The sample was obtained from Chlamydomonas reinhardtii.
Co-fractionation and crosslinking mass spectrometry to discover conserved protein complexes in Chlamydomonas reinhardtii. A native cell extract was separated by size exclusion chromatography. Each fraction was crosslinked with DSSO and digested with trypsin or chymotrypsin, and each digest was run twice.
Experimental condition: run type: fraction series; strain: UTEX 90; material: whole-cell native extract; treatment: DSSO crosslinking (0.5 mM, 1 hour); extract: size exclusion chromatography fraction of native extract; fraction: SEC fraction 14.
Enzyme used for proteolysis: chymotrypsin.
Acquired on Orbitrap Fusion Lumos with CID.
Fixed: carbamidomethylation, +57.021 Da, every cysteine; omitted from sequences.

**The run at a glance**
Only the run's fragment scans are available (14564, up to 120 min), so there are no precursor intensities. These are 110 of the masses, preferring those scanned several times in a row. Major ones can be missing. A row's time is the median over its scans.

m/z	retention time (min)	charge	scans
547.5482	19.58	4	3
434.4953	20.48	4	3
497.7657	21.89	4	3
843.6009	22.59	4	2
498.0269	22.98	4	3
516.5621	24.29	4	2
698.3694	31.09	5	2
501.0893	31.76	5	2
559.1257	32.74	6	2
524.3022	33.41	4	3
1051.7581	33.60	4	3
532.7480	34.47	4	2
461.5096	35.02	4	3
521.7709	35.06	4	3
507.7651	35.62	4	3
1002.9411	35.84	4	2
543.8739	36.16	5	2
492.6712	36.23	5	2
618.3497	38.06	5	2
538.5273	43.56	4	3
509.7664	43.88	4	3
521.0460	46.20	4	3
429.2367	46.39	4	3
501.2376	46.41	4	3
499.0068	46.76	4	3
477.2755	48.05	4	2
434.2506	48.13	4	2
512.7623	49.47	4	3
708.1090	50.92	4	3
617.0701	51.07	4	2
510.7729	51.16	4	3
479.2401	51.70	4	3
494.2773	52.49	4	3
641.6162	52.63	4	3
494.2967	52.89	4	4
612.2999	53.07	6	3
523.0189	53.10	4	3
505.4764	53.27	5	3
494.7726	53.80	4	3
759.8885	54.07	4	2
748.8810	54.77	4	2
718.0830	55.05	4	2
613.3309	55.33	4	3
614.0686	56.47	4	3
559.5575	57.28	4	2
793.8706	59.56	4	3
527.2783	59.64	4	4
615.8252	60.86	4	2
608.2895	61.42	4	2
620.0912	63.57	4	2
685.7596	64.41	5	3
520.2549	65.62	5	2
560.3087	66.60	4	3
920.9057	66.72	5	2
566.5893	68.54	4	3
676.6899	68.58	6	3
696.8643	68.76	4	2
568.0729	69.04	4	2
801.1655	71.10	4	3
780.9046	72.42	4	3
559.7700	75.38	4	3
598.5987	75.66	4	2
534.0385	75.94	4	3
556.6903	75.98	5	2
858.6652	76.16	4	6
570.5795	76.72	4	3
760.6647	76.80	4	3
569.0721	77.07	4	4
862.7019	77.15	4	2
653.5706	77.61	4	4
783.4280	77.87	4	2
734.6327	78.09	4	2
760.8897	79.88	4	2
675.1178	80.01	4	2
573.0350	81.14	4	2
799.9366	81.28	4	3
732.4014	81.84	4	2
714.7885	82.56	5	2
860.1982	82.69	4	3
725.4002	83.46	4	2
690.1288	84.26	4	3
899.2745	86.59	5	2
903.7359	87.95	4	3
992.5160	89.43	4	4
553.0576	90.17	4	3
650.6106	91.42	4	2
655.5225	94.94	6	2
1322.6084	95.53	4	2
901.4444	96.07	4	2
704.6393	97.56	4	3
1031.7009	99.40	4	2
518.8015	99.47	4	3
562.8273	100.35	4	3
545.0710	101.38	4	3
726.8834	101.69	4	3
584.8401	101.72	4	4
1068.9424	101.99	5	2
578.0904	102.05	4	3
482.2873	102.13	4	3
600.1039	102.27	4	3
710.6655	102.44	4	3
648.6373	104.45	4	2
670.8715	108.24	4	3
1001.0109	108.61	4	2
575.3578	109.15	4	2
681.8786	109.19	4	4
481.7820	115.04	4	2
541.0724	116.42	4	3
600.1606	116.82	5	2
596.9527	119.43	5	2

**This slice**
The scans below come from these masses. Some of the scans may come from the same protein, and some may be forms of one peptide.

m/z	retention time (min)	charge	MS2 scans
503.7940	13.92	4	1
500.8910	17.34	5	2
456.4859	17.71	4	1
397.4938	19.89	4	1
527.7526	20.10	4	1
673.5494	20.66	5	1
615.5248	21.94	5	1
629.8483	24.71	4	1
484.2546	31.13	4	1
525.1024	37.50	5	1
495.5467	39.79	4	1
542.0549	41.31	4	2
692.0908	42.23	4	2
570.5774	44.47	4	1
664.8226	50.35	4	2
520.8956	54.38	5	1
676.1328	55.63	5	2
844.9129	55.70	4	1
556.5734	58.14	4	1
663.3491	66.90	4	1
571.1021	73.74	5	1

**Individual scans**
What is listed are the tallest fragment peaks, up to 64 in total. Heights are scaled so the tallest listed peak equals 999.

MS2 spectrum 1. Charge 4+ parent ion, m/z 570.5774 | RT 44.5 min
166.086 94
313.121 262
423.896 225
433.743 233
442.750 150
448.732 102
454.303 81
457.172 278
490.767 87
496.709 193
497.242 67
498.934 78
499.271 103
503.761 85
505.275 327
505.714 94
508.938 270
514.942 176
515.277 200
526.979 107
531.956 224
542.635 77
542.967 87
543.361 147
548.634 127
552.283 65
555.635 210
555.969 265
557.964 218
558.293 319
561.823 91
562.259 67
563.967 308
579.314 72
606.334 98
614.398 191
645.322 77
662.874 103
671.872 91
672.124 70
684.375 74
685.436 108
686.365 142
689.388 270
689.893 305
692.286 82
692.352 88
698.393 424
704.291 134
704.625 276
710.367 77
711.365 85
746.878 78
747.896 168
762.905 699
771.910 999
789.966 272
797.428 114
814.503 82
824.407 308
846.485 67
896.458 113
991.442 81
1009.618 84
Putative IDs:
1) LKRM[Oxidation]PEGVRADPQVAAAARLL selected as M+1 (90%)
From: CSN8/PSMD8/EIF3K domain-containing protein (CHLRE_14g608850v5, A0A2K3CX68)
Ion assignments:
543.361 y5
614.398 y6
685.436 y7
1009.618 y10
423.896 b11+++
747.896 b13++
498.934 b13+++
797.428 b14++
531.956 b14+++
555.635 b15+++
579.314 b16+++
499.271 b13+++ isotope
555.969 b15+++ isotope

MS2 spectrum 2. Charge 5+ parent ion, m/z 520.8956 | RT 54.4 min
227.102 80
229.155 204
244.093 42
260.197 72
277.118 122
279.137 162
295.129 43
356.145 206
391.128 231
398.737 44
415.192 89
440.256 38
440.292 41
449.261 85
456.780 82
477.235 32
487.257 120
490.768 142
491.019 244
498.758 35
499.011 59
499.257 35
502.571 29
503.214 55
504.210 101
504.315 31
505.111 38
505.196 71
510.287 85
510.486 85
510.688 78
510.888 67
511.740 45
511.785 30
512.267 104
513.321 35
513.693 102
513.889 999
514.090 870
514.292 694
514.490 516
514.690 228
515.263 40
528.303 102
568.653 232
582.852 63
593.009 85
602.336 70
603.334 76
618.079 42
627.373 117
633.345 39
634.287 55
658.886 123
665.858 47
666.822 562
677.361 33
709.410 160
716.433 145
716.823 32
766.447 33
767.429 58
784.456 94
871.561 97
Putative IDs:
1) IRVAIDQTGIATTDRLKPERAIY (60%)
From: Peptidase M11 gametolysin domain-containing protein (CHLRE_03g144564v5, A8J363), if the peptide is right
Ion assignments:
767.429 y13++
568.653 y15+++
602.336 y16+++
398.737 b7++
449.261 b8++
440.256 b8-H2O++

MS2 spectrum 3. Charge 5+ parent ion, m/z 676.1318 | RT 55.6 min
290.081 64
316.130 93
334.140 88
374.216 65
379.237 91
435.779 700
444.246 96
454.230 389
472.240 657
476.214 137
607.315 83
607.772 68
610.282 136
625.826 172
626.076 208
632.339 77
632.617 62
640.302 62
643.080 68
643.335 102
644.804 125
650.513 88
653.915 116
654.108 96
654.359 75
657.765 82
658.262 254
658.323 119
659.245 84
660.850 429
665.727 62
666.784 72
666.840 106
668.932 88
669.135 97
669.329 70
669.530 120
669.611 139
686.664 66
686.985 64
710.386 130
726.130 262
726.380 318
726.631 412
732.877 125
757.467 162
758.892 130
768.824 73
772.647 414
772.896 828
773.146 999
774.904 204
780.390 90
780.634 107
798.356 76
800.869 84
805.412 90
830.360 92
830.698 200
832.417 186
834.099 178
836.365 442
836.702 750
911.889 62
Putative IDs:
1) CEGEPIKREDEEKLDEVGYDDIGGVRKQL (90%)
From: Uncharacterized protein (CHLRE_06g269950v5, A8HW56)
Ion assignments:
757.467 y7
379.237 y7++
435.779 y8++
632.339 y11++
660.850 y12++
710.386 y13++
774.904 y14++
832.417 y15++
290.081 b2
607.772 b10++
800.869 b13++
610.282 b15+++
836.365 b21+++
836.702 b21+++ isotope

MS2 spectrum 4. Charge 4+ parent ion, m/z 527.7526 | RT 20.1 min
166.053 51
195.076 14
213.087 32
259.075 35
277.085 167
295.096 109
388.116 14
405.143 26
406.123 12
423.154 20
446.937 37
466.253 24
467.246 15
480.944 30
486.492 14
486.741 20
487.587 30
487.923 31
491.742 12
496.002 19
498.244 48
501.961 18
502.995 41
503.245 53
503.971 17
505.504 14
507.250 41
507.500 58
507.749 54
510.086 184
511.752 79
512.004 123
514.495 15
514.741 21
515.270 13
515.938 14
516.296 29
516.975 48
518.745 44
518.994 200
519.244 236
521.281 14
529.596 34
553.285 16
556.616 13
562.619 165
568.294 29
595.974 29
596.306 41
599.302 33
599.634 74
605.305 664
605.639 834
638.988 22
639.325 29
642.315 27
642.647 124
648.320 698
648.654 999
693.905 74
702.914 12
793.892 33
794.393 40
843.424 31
Putative IDs:
1) KRSPPSWCKTTGAEVQEM[Oxidation] (60%)
From: Small ribosomal subunit protein uS15 N-terminal domain-containing protein (CHLRE_07g331900v5, A8IGY1), if the peptide is right
Ion assignments:
166.053 y1
295.096 y2
423.154 y3
793.892 b14++
529.596 b14+++
843.424 b15++
562.619 b15+++
605.305 b16+++
648.320 b17+++
277.085 y2-H2O
405.143 y3-H2O
406.123 y3-NH3
511.752 precursor-CH4SO++++
512.004 precursor-CH4SO++++ isotope
605.639 b16+++ isotope
648.654 b17+++ isotope
794.393 b14++ isotope

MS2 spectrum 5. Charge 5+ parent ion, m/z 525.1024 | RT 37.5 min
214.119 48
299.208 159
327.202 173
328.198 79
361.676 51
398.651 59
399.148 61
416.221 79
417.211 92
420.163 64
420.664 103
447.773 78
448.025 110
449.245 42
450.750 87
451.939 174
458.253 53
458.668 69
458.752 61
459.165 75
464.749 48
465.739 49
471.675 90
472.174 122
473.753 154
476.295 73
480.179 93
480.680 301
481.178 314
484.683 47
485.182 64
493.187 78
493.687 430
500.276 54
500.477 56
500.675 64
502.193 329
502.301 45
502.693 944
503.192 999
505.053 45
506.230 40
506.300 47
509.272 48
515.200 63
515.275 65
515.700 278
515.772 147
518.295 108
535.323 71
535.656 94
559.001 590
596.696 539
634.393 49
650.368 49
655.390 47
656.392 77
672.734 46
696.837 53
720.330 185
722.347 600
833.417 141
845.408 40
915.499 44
Putative IDs:
1) RGVYEDLLAVPVTKGKKSKKEQF selected as M+1 (75%)
From: proline--tRNA ligase (CHLRE_10g429100v5, A0A2K3D9Q8), if the peptide is right
Ion assignments:
502.301 y13+++
535.323 y14+++
559.001 y15+++
596.696 y16+++
634.393 y17+++
672.734 y18+++
720.330 b6
833.417 b7
417.211 b7++
473.753 b8++
509.272 b9++
458.253 b4-H2O
464.749 b8-H2O++
535.656 y14+++ isotope

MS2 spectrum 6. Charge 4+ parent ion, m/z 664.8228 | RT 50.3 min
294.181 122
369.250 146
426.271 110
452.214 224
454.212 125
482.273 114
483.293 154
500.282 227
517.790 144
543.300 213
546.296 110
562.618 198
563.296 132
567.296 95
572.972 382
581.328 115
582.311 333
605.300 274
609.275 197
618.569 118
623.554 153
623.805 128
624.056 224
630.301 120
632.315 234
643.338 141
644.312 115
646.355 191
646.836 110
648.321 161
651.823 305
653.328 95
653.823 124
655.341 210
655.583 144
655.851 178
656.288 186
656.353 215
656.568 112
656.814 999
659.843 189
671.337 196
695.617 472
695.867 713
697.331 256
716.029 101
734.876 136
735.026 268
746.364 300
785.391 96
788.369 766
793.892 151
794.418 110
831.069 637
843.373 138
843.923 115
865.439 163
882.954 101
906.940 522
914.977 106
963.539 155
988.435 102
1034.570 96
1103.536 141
Putative IDs:
1) KRSPPSWCKTTGAEVQEM[Oxidation]ICKF (90%)
From: Small ribosomal subunit protein uS15 N-terminal domain-containing protein (CHLRE_07g331900v5, A8IGY1)
Ion assignments:
294.181 y2
454.212 y3
567.296 y4
843.373 y6
793.892 b14++
562.618 b15+++
605.300 b16+++
648.321 b17+++
697.331 b18+++
735.026 b19+++
788.369 b20+++
831.069 b21+++

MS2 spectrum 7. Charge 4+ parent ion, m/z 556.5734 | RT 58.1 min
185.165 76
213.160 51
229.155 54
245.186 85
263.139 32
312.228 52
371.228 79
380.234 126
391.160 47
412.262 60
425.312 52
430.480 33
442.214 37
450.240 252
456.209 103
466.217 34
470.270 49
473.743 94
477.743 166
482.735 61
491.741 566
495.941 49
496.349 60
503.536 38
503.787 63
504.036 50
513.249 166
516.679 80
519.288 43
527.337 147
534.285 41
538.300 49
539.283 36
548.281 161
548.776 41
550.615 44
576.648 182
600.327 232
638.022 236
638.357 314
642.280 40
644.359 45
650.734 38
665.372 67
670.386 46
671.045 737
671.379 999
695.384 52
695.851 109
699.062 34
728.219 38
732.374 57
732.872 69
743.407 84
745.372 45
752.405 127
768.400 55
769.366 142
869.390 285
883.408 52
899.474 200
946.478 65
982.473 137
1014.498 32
Putative IDs:
1) VIVIAATNRPNSIDPALRRF (90%)
From: Uncharacterized protein (CHLRE_06g269950v5, A8HW56)
Ion assignments:
380.234 y6++
519.288 y13+++
576.648 y15+++
600.327 y16+++
638.022 y17+++
671.045 y18+++
503.536 y18++++
213.160 b2
312.228 b3
425.312 b4
496.349 b5
185.165 a2
503.787 y18++++ isotope
504.036 y18++++ 2nd isotope
638.357 y17+++ isotope
671.379 y18+++ isotope

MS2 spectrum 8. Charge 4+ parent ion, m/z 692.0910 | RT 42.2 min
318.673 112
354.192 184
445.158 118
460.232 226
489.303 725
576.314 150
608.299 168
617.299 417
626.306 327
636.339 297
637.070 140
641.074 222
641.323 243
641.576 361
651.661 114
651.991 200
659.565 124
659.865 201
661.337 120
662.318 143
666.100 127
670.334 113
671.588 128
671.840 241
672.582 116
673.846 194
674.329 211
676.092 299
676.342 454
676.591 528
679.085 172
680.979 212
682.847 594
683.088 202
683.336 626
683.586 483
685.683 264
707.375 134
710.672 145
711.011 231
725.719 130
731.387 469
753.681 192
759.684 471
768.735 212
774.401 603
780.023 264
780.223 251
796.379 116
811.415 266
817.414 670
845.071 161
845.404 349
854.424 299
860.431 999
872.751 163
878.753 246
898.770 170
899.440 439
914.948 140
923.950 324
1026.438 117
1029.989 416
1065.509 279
Putative IDs:
1) ADEEEIEEEVKKKSTTPDAM[Oxidation]GAKTL (90%)
From: proline--tRNA ligase (CHLRE_10g429100v5, A0A2K3D9Q8)
Ion assignments:
489.303 y5
636.339 y6
318.673 y6++
707.375 y7
354.192 y7++
460.232 y9++
731.387 y20+++
774.401 y21+++
817.414 y22+++
860.431 y23+++
898.770 y24+++
674.329 y24++++
445.158 b4
923.950 b16++
1029.989 b18++
1065.509 b19++
710.672 b19+++
759.684 b20+++
845.071 b23+++
878.753 b24+++
914.948 b16-H2O++
676.092 precursor-CH4SO++++
676.342 precursor-CH4SO++++ isotope
676.591 precursor-CH4SO++++ 2nd isotope
711.011 b19+++ isotope
845.404 b23+++ isotope

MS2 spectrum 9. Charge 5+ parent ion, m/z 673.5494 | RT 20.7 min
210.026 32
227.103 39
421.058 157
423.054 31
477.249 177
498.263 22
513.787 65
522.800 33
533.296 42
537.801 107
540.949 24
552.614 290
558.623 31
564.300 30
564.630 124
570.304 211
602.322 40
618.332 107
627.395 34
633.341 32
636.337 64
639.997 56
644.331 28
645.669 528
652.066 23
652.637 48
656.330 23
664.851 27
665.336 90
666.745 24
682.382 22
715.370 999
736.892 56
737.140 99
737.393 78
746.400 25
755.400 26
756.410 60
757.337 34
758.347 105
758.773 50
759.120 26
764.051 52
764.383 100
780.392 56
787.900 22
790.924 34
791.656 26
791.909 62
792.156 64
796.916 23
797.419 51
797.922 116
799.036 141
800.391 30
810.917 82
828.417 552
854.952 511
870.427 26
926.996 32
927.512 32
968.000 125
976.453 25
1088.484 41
Putative IDs:
1) SIARAKQAAEPKEEAQPEPEEAPAPKKTGTGF (90%)
From: Uncharacterized protein (CHLRE_02g081250v5, A0A2K3E0L8)
Ion assignments:
537.801 y11++
602.322 y12++
715.370 y14++
477.249 y14+++
828.417 y16++
552.614 y16+++
870.427 y25+++
627.395 b6
513.787 b10++
755.400 b14++
790.924 b15++
854.952 b16++
570.304 b16+++
968.000 b18++
645.669 b18+++
764.051 b21+++
746.400 b14-H2O++
227.103 int EP
764.383 b21+++ isotope

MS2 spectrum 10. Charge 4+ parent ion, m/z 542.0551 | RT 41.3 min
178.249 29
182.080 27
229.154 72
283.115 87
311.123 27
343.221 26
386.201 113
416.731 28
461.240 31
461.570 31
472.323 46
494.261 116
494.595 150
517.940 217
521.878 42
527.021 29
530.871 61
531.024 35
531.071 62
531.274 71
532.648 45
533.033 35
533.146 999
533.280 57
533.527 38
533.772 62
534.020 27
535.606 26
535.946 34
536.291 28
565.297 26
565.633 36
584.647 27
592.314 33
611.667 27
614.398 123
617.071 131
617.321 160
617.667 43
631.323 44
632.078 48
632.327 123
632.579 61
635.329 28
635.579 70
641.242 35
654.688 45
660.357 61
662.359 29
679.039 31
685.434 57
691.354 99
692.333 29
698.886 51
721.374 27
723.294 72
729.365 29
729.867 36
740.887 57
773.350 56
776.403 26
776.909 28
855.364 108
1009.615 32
Putative IDs:
1) KRM[Oxidation]PEGVRADPQVAAAARLL (90%)
From: CSN8/PSMD8/EIF3K domain-containing protein (CHLRE_14g608850v5, A0A2K3CX68)
Ion assignments:
472.323 y4
614.398 y6
685.434 y7
343.221 y7++
1009.615 y10
386.201 b10+++
691.354 b12++
461.240 b12+++
740.887 b13++
494.261 b13+++
776.403 b14++
517.940 b14+++
565.297 b16+++
461.570 b12+++ isotope
494.595 b13+++ isotope
565.633 b16+++ isotope
776.909 b14++ isotope

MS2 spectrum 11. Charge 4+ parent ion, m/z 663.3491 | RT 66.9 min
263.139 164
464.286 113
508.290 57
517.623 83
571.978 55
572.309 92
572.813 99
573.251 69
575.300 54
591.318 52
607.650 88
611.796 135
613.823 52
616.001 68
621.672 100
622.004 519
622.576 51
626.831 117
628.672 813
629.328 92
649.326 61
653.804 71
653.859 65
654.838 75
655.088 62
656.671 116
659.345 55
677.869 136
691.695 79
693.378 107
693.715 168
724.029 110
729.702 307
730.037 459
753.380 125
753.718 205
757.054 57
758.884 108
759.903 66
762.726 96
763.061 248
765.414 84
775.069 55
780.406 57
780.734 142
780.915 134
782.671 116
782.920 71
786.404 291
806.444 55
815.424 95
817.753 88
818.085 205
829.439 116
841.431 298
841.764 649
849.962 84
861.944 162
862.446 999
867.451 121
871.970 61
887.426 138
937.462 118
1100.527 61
Putative IDs:
1) KAEEDALRAELKPVYGDSVDVAKF (90%)
From: ATP syntase-associated protein ASA1 (Asa1, Q85KI7)
Ion assignments:
464.286 y4
765.414 y7
937.462 y9
1100.527 y10
693.378 y19+++
817.753 y22+++
841.431 y23+++
573.251 b5
613.823 b11++
677.869 b12++
517.623 b14+++
571.978 b15+++
629.328 b17+++
729.702 b20+++
762.726 b21+++
786.404 b22+++
572.309 b15+++ isotope
693.715 y19+++ isotope
730.037 b20+++ isotope
763.061 b21+++ isotope
818.085 y22+++ isotope
841.764 y23+++ isotope

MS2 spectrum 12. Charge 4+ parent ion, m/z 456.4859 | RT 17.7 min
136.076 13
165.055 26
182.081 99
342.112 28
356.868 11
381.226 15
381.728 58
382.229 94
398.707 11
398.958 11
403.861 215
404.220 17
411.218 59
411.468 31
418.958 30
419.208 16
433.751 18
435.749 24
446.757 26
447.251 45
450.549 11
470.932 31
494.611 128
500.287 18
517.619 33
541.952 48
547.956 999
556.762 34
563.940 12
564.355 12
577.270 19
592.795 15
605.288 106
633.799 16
Putative IDs:
1) ASRKRGVDPTKDVACY (90%)
From: Rhodanese domain-containing protein (CHLRE_01g028950v5, A0A2K3E6L6)
Ion assignments:
182.081 y1
342.112 y2
435.749 b8++
356.868 b10+++
470.932 b13+++
494.611 b14+++
547.956 b15+++
136.076 Y immonium

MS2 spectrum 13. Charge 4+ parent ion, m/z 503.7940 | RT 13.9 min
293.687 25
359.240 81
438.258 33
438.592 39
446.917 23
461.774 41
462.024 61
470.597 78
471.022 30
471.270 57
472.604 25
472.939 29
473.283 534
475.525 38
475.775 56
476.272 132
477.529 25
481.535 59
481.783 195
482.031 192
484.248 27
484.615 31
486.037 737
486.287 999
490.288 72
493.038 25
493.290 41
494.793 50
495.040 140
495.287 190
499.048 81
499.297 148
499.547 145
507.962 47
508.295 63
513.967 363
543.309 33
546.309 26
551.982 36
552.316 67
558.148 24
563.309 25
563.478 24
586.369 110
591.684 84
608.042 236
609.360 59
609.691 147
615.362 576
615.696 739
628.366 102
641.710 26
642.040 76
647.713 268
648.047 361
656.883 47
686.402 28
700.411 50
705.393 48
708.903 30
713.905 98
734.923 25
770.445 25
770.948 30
Putative IDs:
1) APATKKTKKTQENINARL (90%)
From: Ribosomal protein eL8/eL30/eS12/Gadd45 domain-containing protein (CHLRE_10g420750v5, A8ICT1)
Ion assignments:
359.240 y3
473.283 y4
586.369 y5
293.687 y5++
700.411 y6
472.604 y12+++
591.684 y15+++
615.362 y16+++
461.774 y16++++
647.713 y17+++
486.037 y17++++
656.883 b12++
438.258 b12+++
713.905 b13++
476.272 b13+++
770.445 b14++
513.967 b14+++
551.982 b15+++
705.393 b13-NH3++
499.297 precursor-H2O++++
438.592 b12+++ isotope
462.024 y16++++ isotope
472.939 y12+++ isotope
486.287 y17++++ isotope
499.547 precursor-H2O++++ isotope
552.316 b15+++ isotope
615.696 y16+++ isotope
648.047 y17+++ isotope
770.948 b14++ isotope

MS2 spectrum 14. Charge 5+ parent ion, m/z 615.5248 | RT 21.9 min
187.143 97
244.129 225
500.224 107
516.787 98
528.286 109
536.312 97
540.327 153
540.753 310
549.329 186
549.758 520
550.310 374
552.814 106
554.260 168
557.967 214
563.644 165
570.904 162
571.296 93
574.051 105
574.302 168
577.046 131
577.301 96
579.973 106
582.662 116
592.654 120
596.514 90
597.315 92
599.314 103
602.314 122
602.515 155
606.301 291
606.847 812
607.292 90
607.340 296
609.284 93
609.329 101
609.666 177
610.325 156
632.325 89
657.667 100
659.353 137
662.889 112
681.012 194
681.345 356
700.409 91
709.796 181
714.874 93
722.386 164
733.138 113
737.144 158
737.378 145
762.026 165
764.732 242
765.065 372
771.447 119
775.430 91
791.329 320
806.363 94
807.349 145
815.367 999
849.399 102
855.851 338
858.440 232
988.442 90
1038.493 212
Putative IDs:
1) GTSRVAAKKEAPKEEEEEAPAPKKAAGFF (65%)
From: Uncharacterized protein (CHLRE_02g081250v5, A0A2K3E0L8), if the peptide is right
Ion assignments:
552.814 y11++
858.440 y24+++
771.447 b8
550.310 b11++
662.889 b13++
528.286 b15+++
571.296 b16+++
681.012 b19+++
737.378 y14-H2O++
681.345 b19+++ isotope

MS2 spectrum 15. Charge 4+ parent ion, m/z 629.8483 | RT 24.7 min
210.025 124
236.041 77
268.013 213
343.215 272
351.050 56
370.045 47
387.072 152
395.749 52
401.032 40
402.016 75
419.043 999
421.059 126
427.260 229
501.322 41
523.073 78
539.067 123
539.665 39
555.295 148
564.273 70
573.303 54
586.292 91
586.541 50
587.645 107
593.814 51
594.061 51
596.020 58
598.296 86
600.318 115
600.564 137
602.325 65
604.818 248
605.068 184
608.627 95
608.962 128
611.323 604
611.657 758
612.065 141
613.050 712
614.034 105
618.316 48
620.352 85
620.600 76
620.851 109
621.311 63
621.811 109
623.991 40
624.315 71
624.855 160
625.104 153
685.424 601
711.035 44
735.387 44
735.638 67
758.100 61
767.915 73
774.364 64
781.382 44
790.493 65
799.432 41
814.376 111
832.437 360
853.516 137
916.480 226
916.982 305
Putative IDs:
1) GAPKAAKAEEPKQVEEPAPAKVGTL (60%)
From: Uncharacterized protein (CHLRE_02g081250v5, A0A2K3E0L8), if the peptide is right
Ion assignments:
685.424 y7
343.215 y7++
853.516 y9
427.260 y9++
767.915 b15++
832.437 b16++
555.295 b16+++
587.645 b17+++
916.480 b18++
611.323 b18+++
611.657 b18+++ isotope
916.982 b18++ isotope

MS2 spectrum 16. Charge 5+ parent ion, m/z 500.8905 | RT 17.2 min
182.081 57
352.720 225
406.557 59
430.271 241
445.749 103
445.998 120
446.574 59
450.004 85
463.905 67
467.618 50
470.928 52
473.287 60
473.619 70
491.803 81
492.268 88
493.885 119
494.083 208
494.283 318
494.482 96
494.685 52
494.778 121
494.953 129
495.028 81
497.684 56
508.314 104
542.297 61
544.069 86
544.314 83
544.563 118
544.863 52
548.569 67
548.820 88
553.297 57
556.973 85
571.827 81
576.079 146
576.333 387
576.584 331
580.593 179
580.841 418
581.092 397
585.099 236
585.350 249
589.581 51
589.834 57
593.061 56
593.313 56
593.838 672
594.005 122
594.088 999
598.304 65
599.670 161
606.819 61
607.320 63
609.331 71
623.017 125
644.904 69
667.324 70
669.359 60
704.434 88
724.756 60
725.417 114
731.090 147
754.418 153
Putative IDs:
1) KAEAAAREAGKEAEKKKPVVVKY (90%)
From: 60S ribosomal protein L7a (CHLRE_12g529651v5, A0A2K3D4Q4)
Ion assignments:
182.081 y1
508.314 y4
704.434 y6
352.720 y6++
544.863 y9++
644.904 y11++
430.271 y11+++
473.287 y12+++
724.756 y20+++
542.297 b6
606.819 b12++
556.973 b16+++
599.670 b17+++
731.090 b21+++
598.304 b12-NH3++
473.619 y12+++ isotope
607.320 b12++ isotope

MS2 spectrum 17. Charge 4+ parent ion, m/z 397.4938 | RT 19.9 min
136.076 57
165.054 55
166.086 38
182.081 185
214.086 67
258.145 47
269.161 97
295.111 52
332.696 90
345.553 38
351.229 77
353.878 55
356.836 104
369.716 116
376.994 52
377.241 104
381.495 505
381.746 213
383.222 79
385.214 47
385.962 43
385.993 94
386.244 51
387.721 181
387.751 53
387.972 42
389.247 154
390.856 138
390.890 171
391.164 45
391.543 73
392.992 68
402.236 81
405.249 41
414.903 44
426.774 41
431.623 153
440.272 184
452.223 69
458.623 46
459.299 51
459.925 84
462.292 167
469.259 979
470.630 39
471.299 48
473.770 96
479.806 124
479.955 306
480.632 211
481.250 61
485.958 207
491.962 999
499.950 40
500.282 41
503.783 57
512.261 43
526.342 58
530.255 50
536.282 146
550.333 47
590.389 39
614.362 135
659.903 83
Putative IDs:
1) FM[Oxidation]IKKAVSIRKHL (99%)
From: Small ribosomal subunit protein uS15 N-terminal domain-containing protein (CHLRE_07g331900v5, A8IGY1)
Ion assignments:
269.161 y2
377.241 y6++
426.774 y7++
462.292 y8++
526.342 y9++
351.229 y9+++
590.389 y10++
431.623 y11+++
480.632 y12+++
295.111 b2
536.282 b4
332.696 b5++
659.903 b11++
440.272 b11+++
485.958 b12+++
381.495 precursor-CH4SO++++
392.992 precursor-H2O++++
258.145 int AVS
381.746 precursor-CH4SO++++ isotope

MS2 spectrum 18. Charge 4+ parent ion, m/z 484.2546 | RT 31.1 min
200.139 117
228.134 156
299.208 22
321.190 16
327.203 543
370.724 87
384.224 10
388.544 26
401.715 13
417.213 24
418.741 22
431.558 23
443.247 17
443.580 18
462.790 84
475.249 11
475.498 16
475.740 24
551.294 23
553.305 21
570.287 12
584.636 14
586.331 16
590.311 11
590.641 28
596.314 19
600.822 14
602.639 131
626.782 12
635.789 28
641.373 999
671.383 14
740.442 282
Putative IDs:
1) KPTLSDEERDRELAKF (60%)
From: Uncharacterized protein (CHLRE_12g520600v5, A8J5Y7), if the peptide is right
Ion assignments:
388.544 y9+++
431.558 y10+++
570.287 y14+++
602.639 y15+++
327.203 b3
590.311 b15+++
299.208 a3

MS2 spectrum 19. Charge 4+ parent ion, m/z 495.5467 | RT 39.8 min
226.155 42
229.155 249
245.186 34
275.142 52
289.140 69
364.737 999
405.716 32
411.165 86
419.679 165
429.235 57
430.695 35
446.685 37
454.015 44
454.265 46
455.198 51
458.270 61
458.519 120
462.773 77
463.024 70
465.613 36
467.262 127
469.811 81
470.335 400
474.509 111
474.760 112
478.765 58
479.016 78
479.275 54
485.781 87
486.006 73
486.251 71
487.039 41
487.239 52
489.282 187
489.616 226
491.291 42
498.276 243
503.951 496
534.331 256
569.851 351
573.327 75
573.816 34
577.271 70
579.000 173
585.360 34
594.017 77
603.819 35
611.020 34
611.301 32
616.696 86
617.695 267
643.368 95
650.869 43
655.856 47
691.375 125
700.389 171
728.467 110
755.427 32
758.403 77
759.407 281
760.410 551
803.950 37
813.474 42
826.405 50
Putative IDs:
1) KAALARAAGEKVLDDPKLL (99%)
From: Ribosomal RNA-processing protein 14/surfeit locus protein 6 C-terminal domain-containing protein (CHLRE_02g082300v5, A0A2K3E0K0)
Ion assignments:
245.186 y2
470.335 y4
585.360 y5
700.389 y6
813.474 y7
594.017 y17+++
617.695 y18+++
465.613 b14+++
755.427 b15++
503.951 b15+++
803.950 b16++
579.000 b17+++
616.696 b18+++
491.291 precursor-NH3++++
454.265 int DPKL

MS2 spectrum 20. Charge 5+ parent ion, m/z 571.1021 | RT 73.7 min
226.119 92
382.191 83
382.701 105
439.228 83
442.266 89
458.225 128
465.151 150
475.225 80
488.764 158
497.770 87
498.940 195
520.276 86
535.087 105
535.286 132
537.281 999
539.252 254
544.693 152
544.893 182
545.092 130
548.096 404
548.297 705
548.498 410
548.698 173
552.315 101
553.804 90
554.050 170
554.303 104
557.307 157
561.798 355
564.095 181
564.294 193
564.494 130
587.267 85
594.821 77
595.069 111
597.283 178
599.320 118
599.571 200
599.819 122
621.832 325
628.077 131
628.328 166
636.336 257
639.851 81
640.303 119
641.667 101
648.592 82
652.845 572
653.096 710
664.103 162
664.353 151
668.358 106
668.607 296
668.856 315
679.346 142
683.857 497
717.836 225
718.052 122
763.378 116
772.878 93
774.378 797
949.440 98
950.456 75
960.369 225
Putative IDs:
1) DKVDELTKALEDKGVRVVTDTRSNY (90%)
From: proline--tRNA ligase (CHLRE_10g429100v5, A0A2K3D9Q8)
Ion assignments:
539.252 y4
640.303 y5
683.857 y12++
498.940 y13+++
537.281 y14+++
641.667 y17+++
718.052 y19+++
548.096 y24^5
458.225 b4
587.267 b5
557.307 b10++
621.832 b11++
679.346 b12++
226.119 b2-H2O
548.297 b10-H2O++
442.266 int KALE

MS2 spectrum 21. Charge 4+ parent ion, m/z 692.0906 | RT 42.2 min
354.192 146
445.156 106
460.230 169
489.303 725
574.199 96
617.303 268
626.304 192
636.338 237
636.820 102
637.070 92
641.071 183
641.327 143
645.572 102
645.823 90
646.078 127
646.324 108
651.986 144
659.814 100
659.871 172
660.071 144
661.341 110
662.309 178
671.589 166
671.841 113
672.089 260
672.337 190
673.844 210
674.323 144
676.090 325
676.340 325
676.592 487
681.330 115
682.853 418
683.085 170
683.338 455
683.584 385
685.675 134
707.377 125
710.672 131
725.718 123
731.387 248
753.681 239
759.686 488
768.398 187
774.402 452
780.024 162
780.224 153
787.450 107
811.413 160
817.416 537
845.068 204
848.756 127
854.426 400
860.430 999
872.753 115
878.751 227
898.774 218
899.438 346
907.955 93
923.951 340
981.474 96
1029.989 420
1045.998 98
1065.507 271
Same precursor as scan 8 and at about the same time. The peaks in common include that scan's y7, y7++, y9++, y20+++, y21+++, y22+++, y23+++ and y24+++.
Putative IDs:
1) ADEEEIEEEVKKKSTTPDAM[Oxidation]GAKTL (90%)
From: proline--tRNA ligase (CHLRE_10g429100v5, A0A2K3D9Q8)
Ion assignments:
489.303 y5
636.338 y6
707.377 y7
354.192 y7++
460.230 y9++
731.387 y20+++
774.402 y21+++
817.416 y22+++
860.430 y23+++
645.572 y23++++
898.774 y24+++
445.156 b4
574.199 b5
923.951 b16++
1029.989 b18++
1065.507 b19++
710.672 b19+++
759.686 b20+++
845.068 b23+++
878.751 b24+++
676.090 precursor-CH4SO++++
645.823 y23++++ isotope
646.078 y23++++ 2nd isotope
646.324 y23++++ 3rd isotope
676.340 precursor-CH4SO++++ isotope
676.592 precursor-CH4SO++++ 2nd isotope

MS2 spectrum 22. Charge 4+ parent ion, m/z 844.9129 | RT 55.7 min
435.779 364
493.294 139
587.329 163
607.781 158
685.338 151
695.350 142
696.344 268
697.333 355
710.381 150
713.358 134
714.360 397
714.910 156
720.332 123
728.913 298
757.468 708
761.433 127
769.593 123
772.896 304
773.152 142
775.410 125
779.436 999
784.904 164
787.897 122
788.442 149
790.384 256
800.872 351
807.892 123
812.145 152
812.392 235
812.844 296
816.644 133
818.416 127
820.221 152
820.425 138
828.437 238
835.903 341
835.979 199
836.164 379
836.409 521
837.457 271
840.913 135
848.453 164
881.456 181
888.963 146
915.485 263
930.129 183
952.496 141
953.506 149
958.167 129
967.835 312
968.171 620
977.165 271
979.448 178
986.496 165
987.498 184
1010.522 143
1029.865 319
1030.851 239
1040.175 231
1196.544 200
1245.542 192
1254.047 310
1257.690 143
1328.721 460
Same neutral mass as scan 3, in a different charge state and at about the same time. The peaks in common include that scan's b10++, b13++, y7, y8++ and y13++.
Putative IDs:
1) CEGEPIKREDEEKLDEVGYDDIGGVRKQL (90%)
From: Uncharacterized protein (CHLRE_06g269950v5, A8HW56)
Ion assignments:
757.468 y7
435.779 y8++
493.294 y9++
710.381 y13++
888.963 y16++
967.835 y25+++
1029.865 y27+++
607.781 b10++
800.872 b13++
979.448 b16++
1196.544 b20++
1254.047 b21++
1245.542 b21-NH3++
968.171 y25+++ isotope

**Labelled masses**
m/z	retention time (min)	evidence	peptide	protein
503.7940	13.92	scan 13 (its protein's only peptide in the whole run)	APATKKTKKTQENINARL	Ribosomal protein eL8/eL30/eS12/Gadd45 domain-containing protein (A8ICT1) (rests on one peptide)
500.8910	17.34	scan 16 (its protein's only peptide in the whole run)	KAEAAAREAGKEAEKKKPVVVKY	60S ribosomal protein L7a (A0A2K3D4Q4) (rests on one peptide)
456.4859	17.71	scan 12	ASRKRGVDPTKDVACY	Rhodanese domain-containing protein (A0A2K3E6L6)
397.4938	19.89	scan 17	FM[Oxidation]IKKAVSIRKHL	Small ribosomal subunit protein uS15 N-terminal domain-containing protein (A8IGY1)
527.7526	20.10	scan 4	KRSPPSWCKTTGAEVQEM[Oxidation] (uncertain)	Small ribosomal subunit protein uS15 N-terminal domain-containing protein (A8IGY1), if the peptide is right
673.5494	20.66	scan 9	SIARAKQAAEPKEEAQPEPEEAPAPKKTGTGF	Uncharacterized protein (A0A2K3E0L8)
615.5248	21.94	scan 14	GTSRVAAKKEAPKEEEEEAPAPKKAAGFF (uncertain)	Uncharacterized protein (A0A2K3E0L8), if the peptide is right
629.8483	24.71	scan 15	GAPKAAKAEEPKQVEEPAPAKVGTL (uncertain)	Uncharacterized protein (A0A2K3E0L8), if the peptide is right
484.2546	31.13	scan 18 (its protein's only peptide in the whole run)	KPTLSDEERDRELAKF (uncertain)	Uncharacterized protein (A8J5Y7), if the peptide is right (rests on one peptide)
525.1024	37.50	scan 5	RGVYEDLLAVPVTKGKKSKKEQF selected as M+1 (uncertain)	proline--tRNA ligase (A0A2K3D9Q8), if the peptide is right
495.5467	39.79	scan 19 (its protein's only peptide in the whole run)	KAALARAAGEKVLDDPKLL	Ribosomal RNA-processing protein 14/surfeit locus protein 6 C-terminal domain-containing protein (A0A2K3E0K0) (rests on one peptide)
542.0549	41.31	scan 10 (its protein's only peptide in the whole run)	KRM[Oxidation]PEGVRADPQVAAAARLL	CSN8/PSMD8/EIF3K domain-containing protein (A0A2K3CX68) (rests on one peptide)
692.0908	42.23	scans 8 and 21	ADEEEIEEEVKKKSTTPDAM[Oxidation]GAKTL	proline--tRNA ligase (A0A2K3D9Q8)
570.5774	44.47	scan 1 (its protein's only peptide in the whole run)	LKRM[Oxidation]PEGVRADPQVAAAARLL selected as M+1	CSN8/PSMD8/EIF3K domain-containing protein (A0A2K3CX68) (rests on one peptide)
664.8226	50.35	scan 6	KRSPPSWCKTTGAEVQEM[Oxidation]ICKF	Small ribosomal subunit protein uS15 N-terminal domain-containing protein (A8IGY1)
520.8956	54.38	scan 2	IRVAIDQTGIATTDRLKPERAIY (uncertain)	Peptidase M11 gametolysin domain-containing protein (A8J363), if the peptide is right
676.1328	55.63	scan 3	CEGEPIKREDEEKLDEVGYDDIGGVRKQL	Uncharacterized protein (A8HW56)
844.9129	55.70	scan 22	CEGEPIKREDEEKLDEVGYDDIGGVRKQL	Uncharacterized protein (A8HW56)
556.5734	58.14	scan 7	VIVIAATNRPNSIDPALRRF	Uncharacterized protein (A8HW56)
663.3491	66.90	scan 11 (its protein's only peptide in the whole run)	KAEEDALRAELKPVYGDSVDVAKF	Asa1 (rests on one peptide)
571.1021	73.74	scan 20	DKVDELTKALEDKGVRVVTDTRSNY	proline--tRNA ligase (A0A2K3D9Q8)

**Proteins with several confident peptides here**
- Scans 1 and 10: 2 peptides of CSN8/PSMD8/EIF3K domain-containing protein (CHLRE_14g608850v5, A0A2K3CX68). These scans cover residues 91-111 of its 240 residues.
- Scans 3, 7 and 22: 2 peptides of Uncharacterized protein (CHLRE_06g269950v5, A8HW56). These scans cover residues 192-220 and 348-367 of its 817 residues.
- Scans 6 and 17: 2 peptides of Small ribosomal subunit protein uS15 N-terminal domain-containing protein (CHLRE_07g331900v5, A8IGY1). These scans cover residues 19-40 and 90-102 of its 151 residues. Scan 4 may belong here too.
- Scans 8, 20 and 21: 2 peptides of proline--tRNA ligase (CHLRE_10g429100v5, A0A2K3D9Q8). These scans cover residues 367-391 and 490-514 of its 546 residues. Scan 5 may belong here too.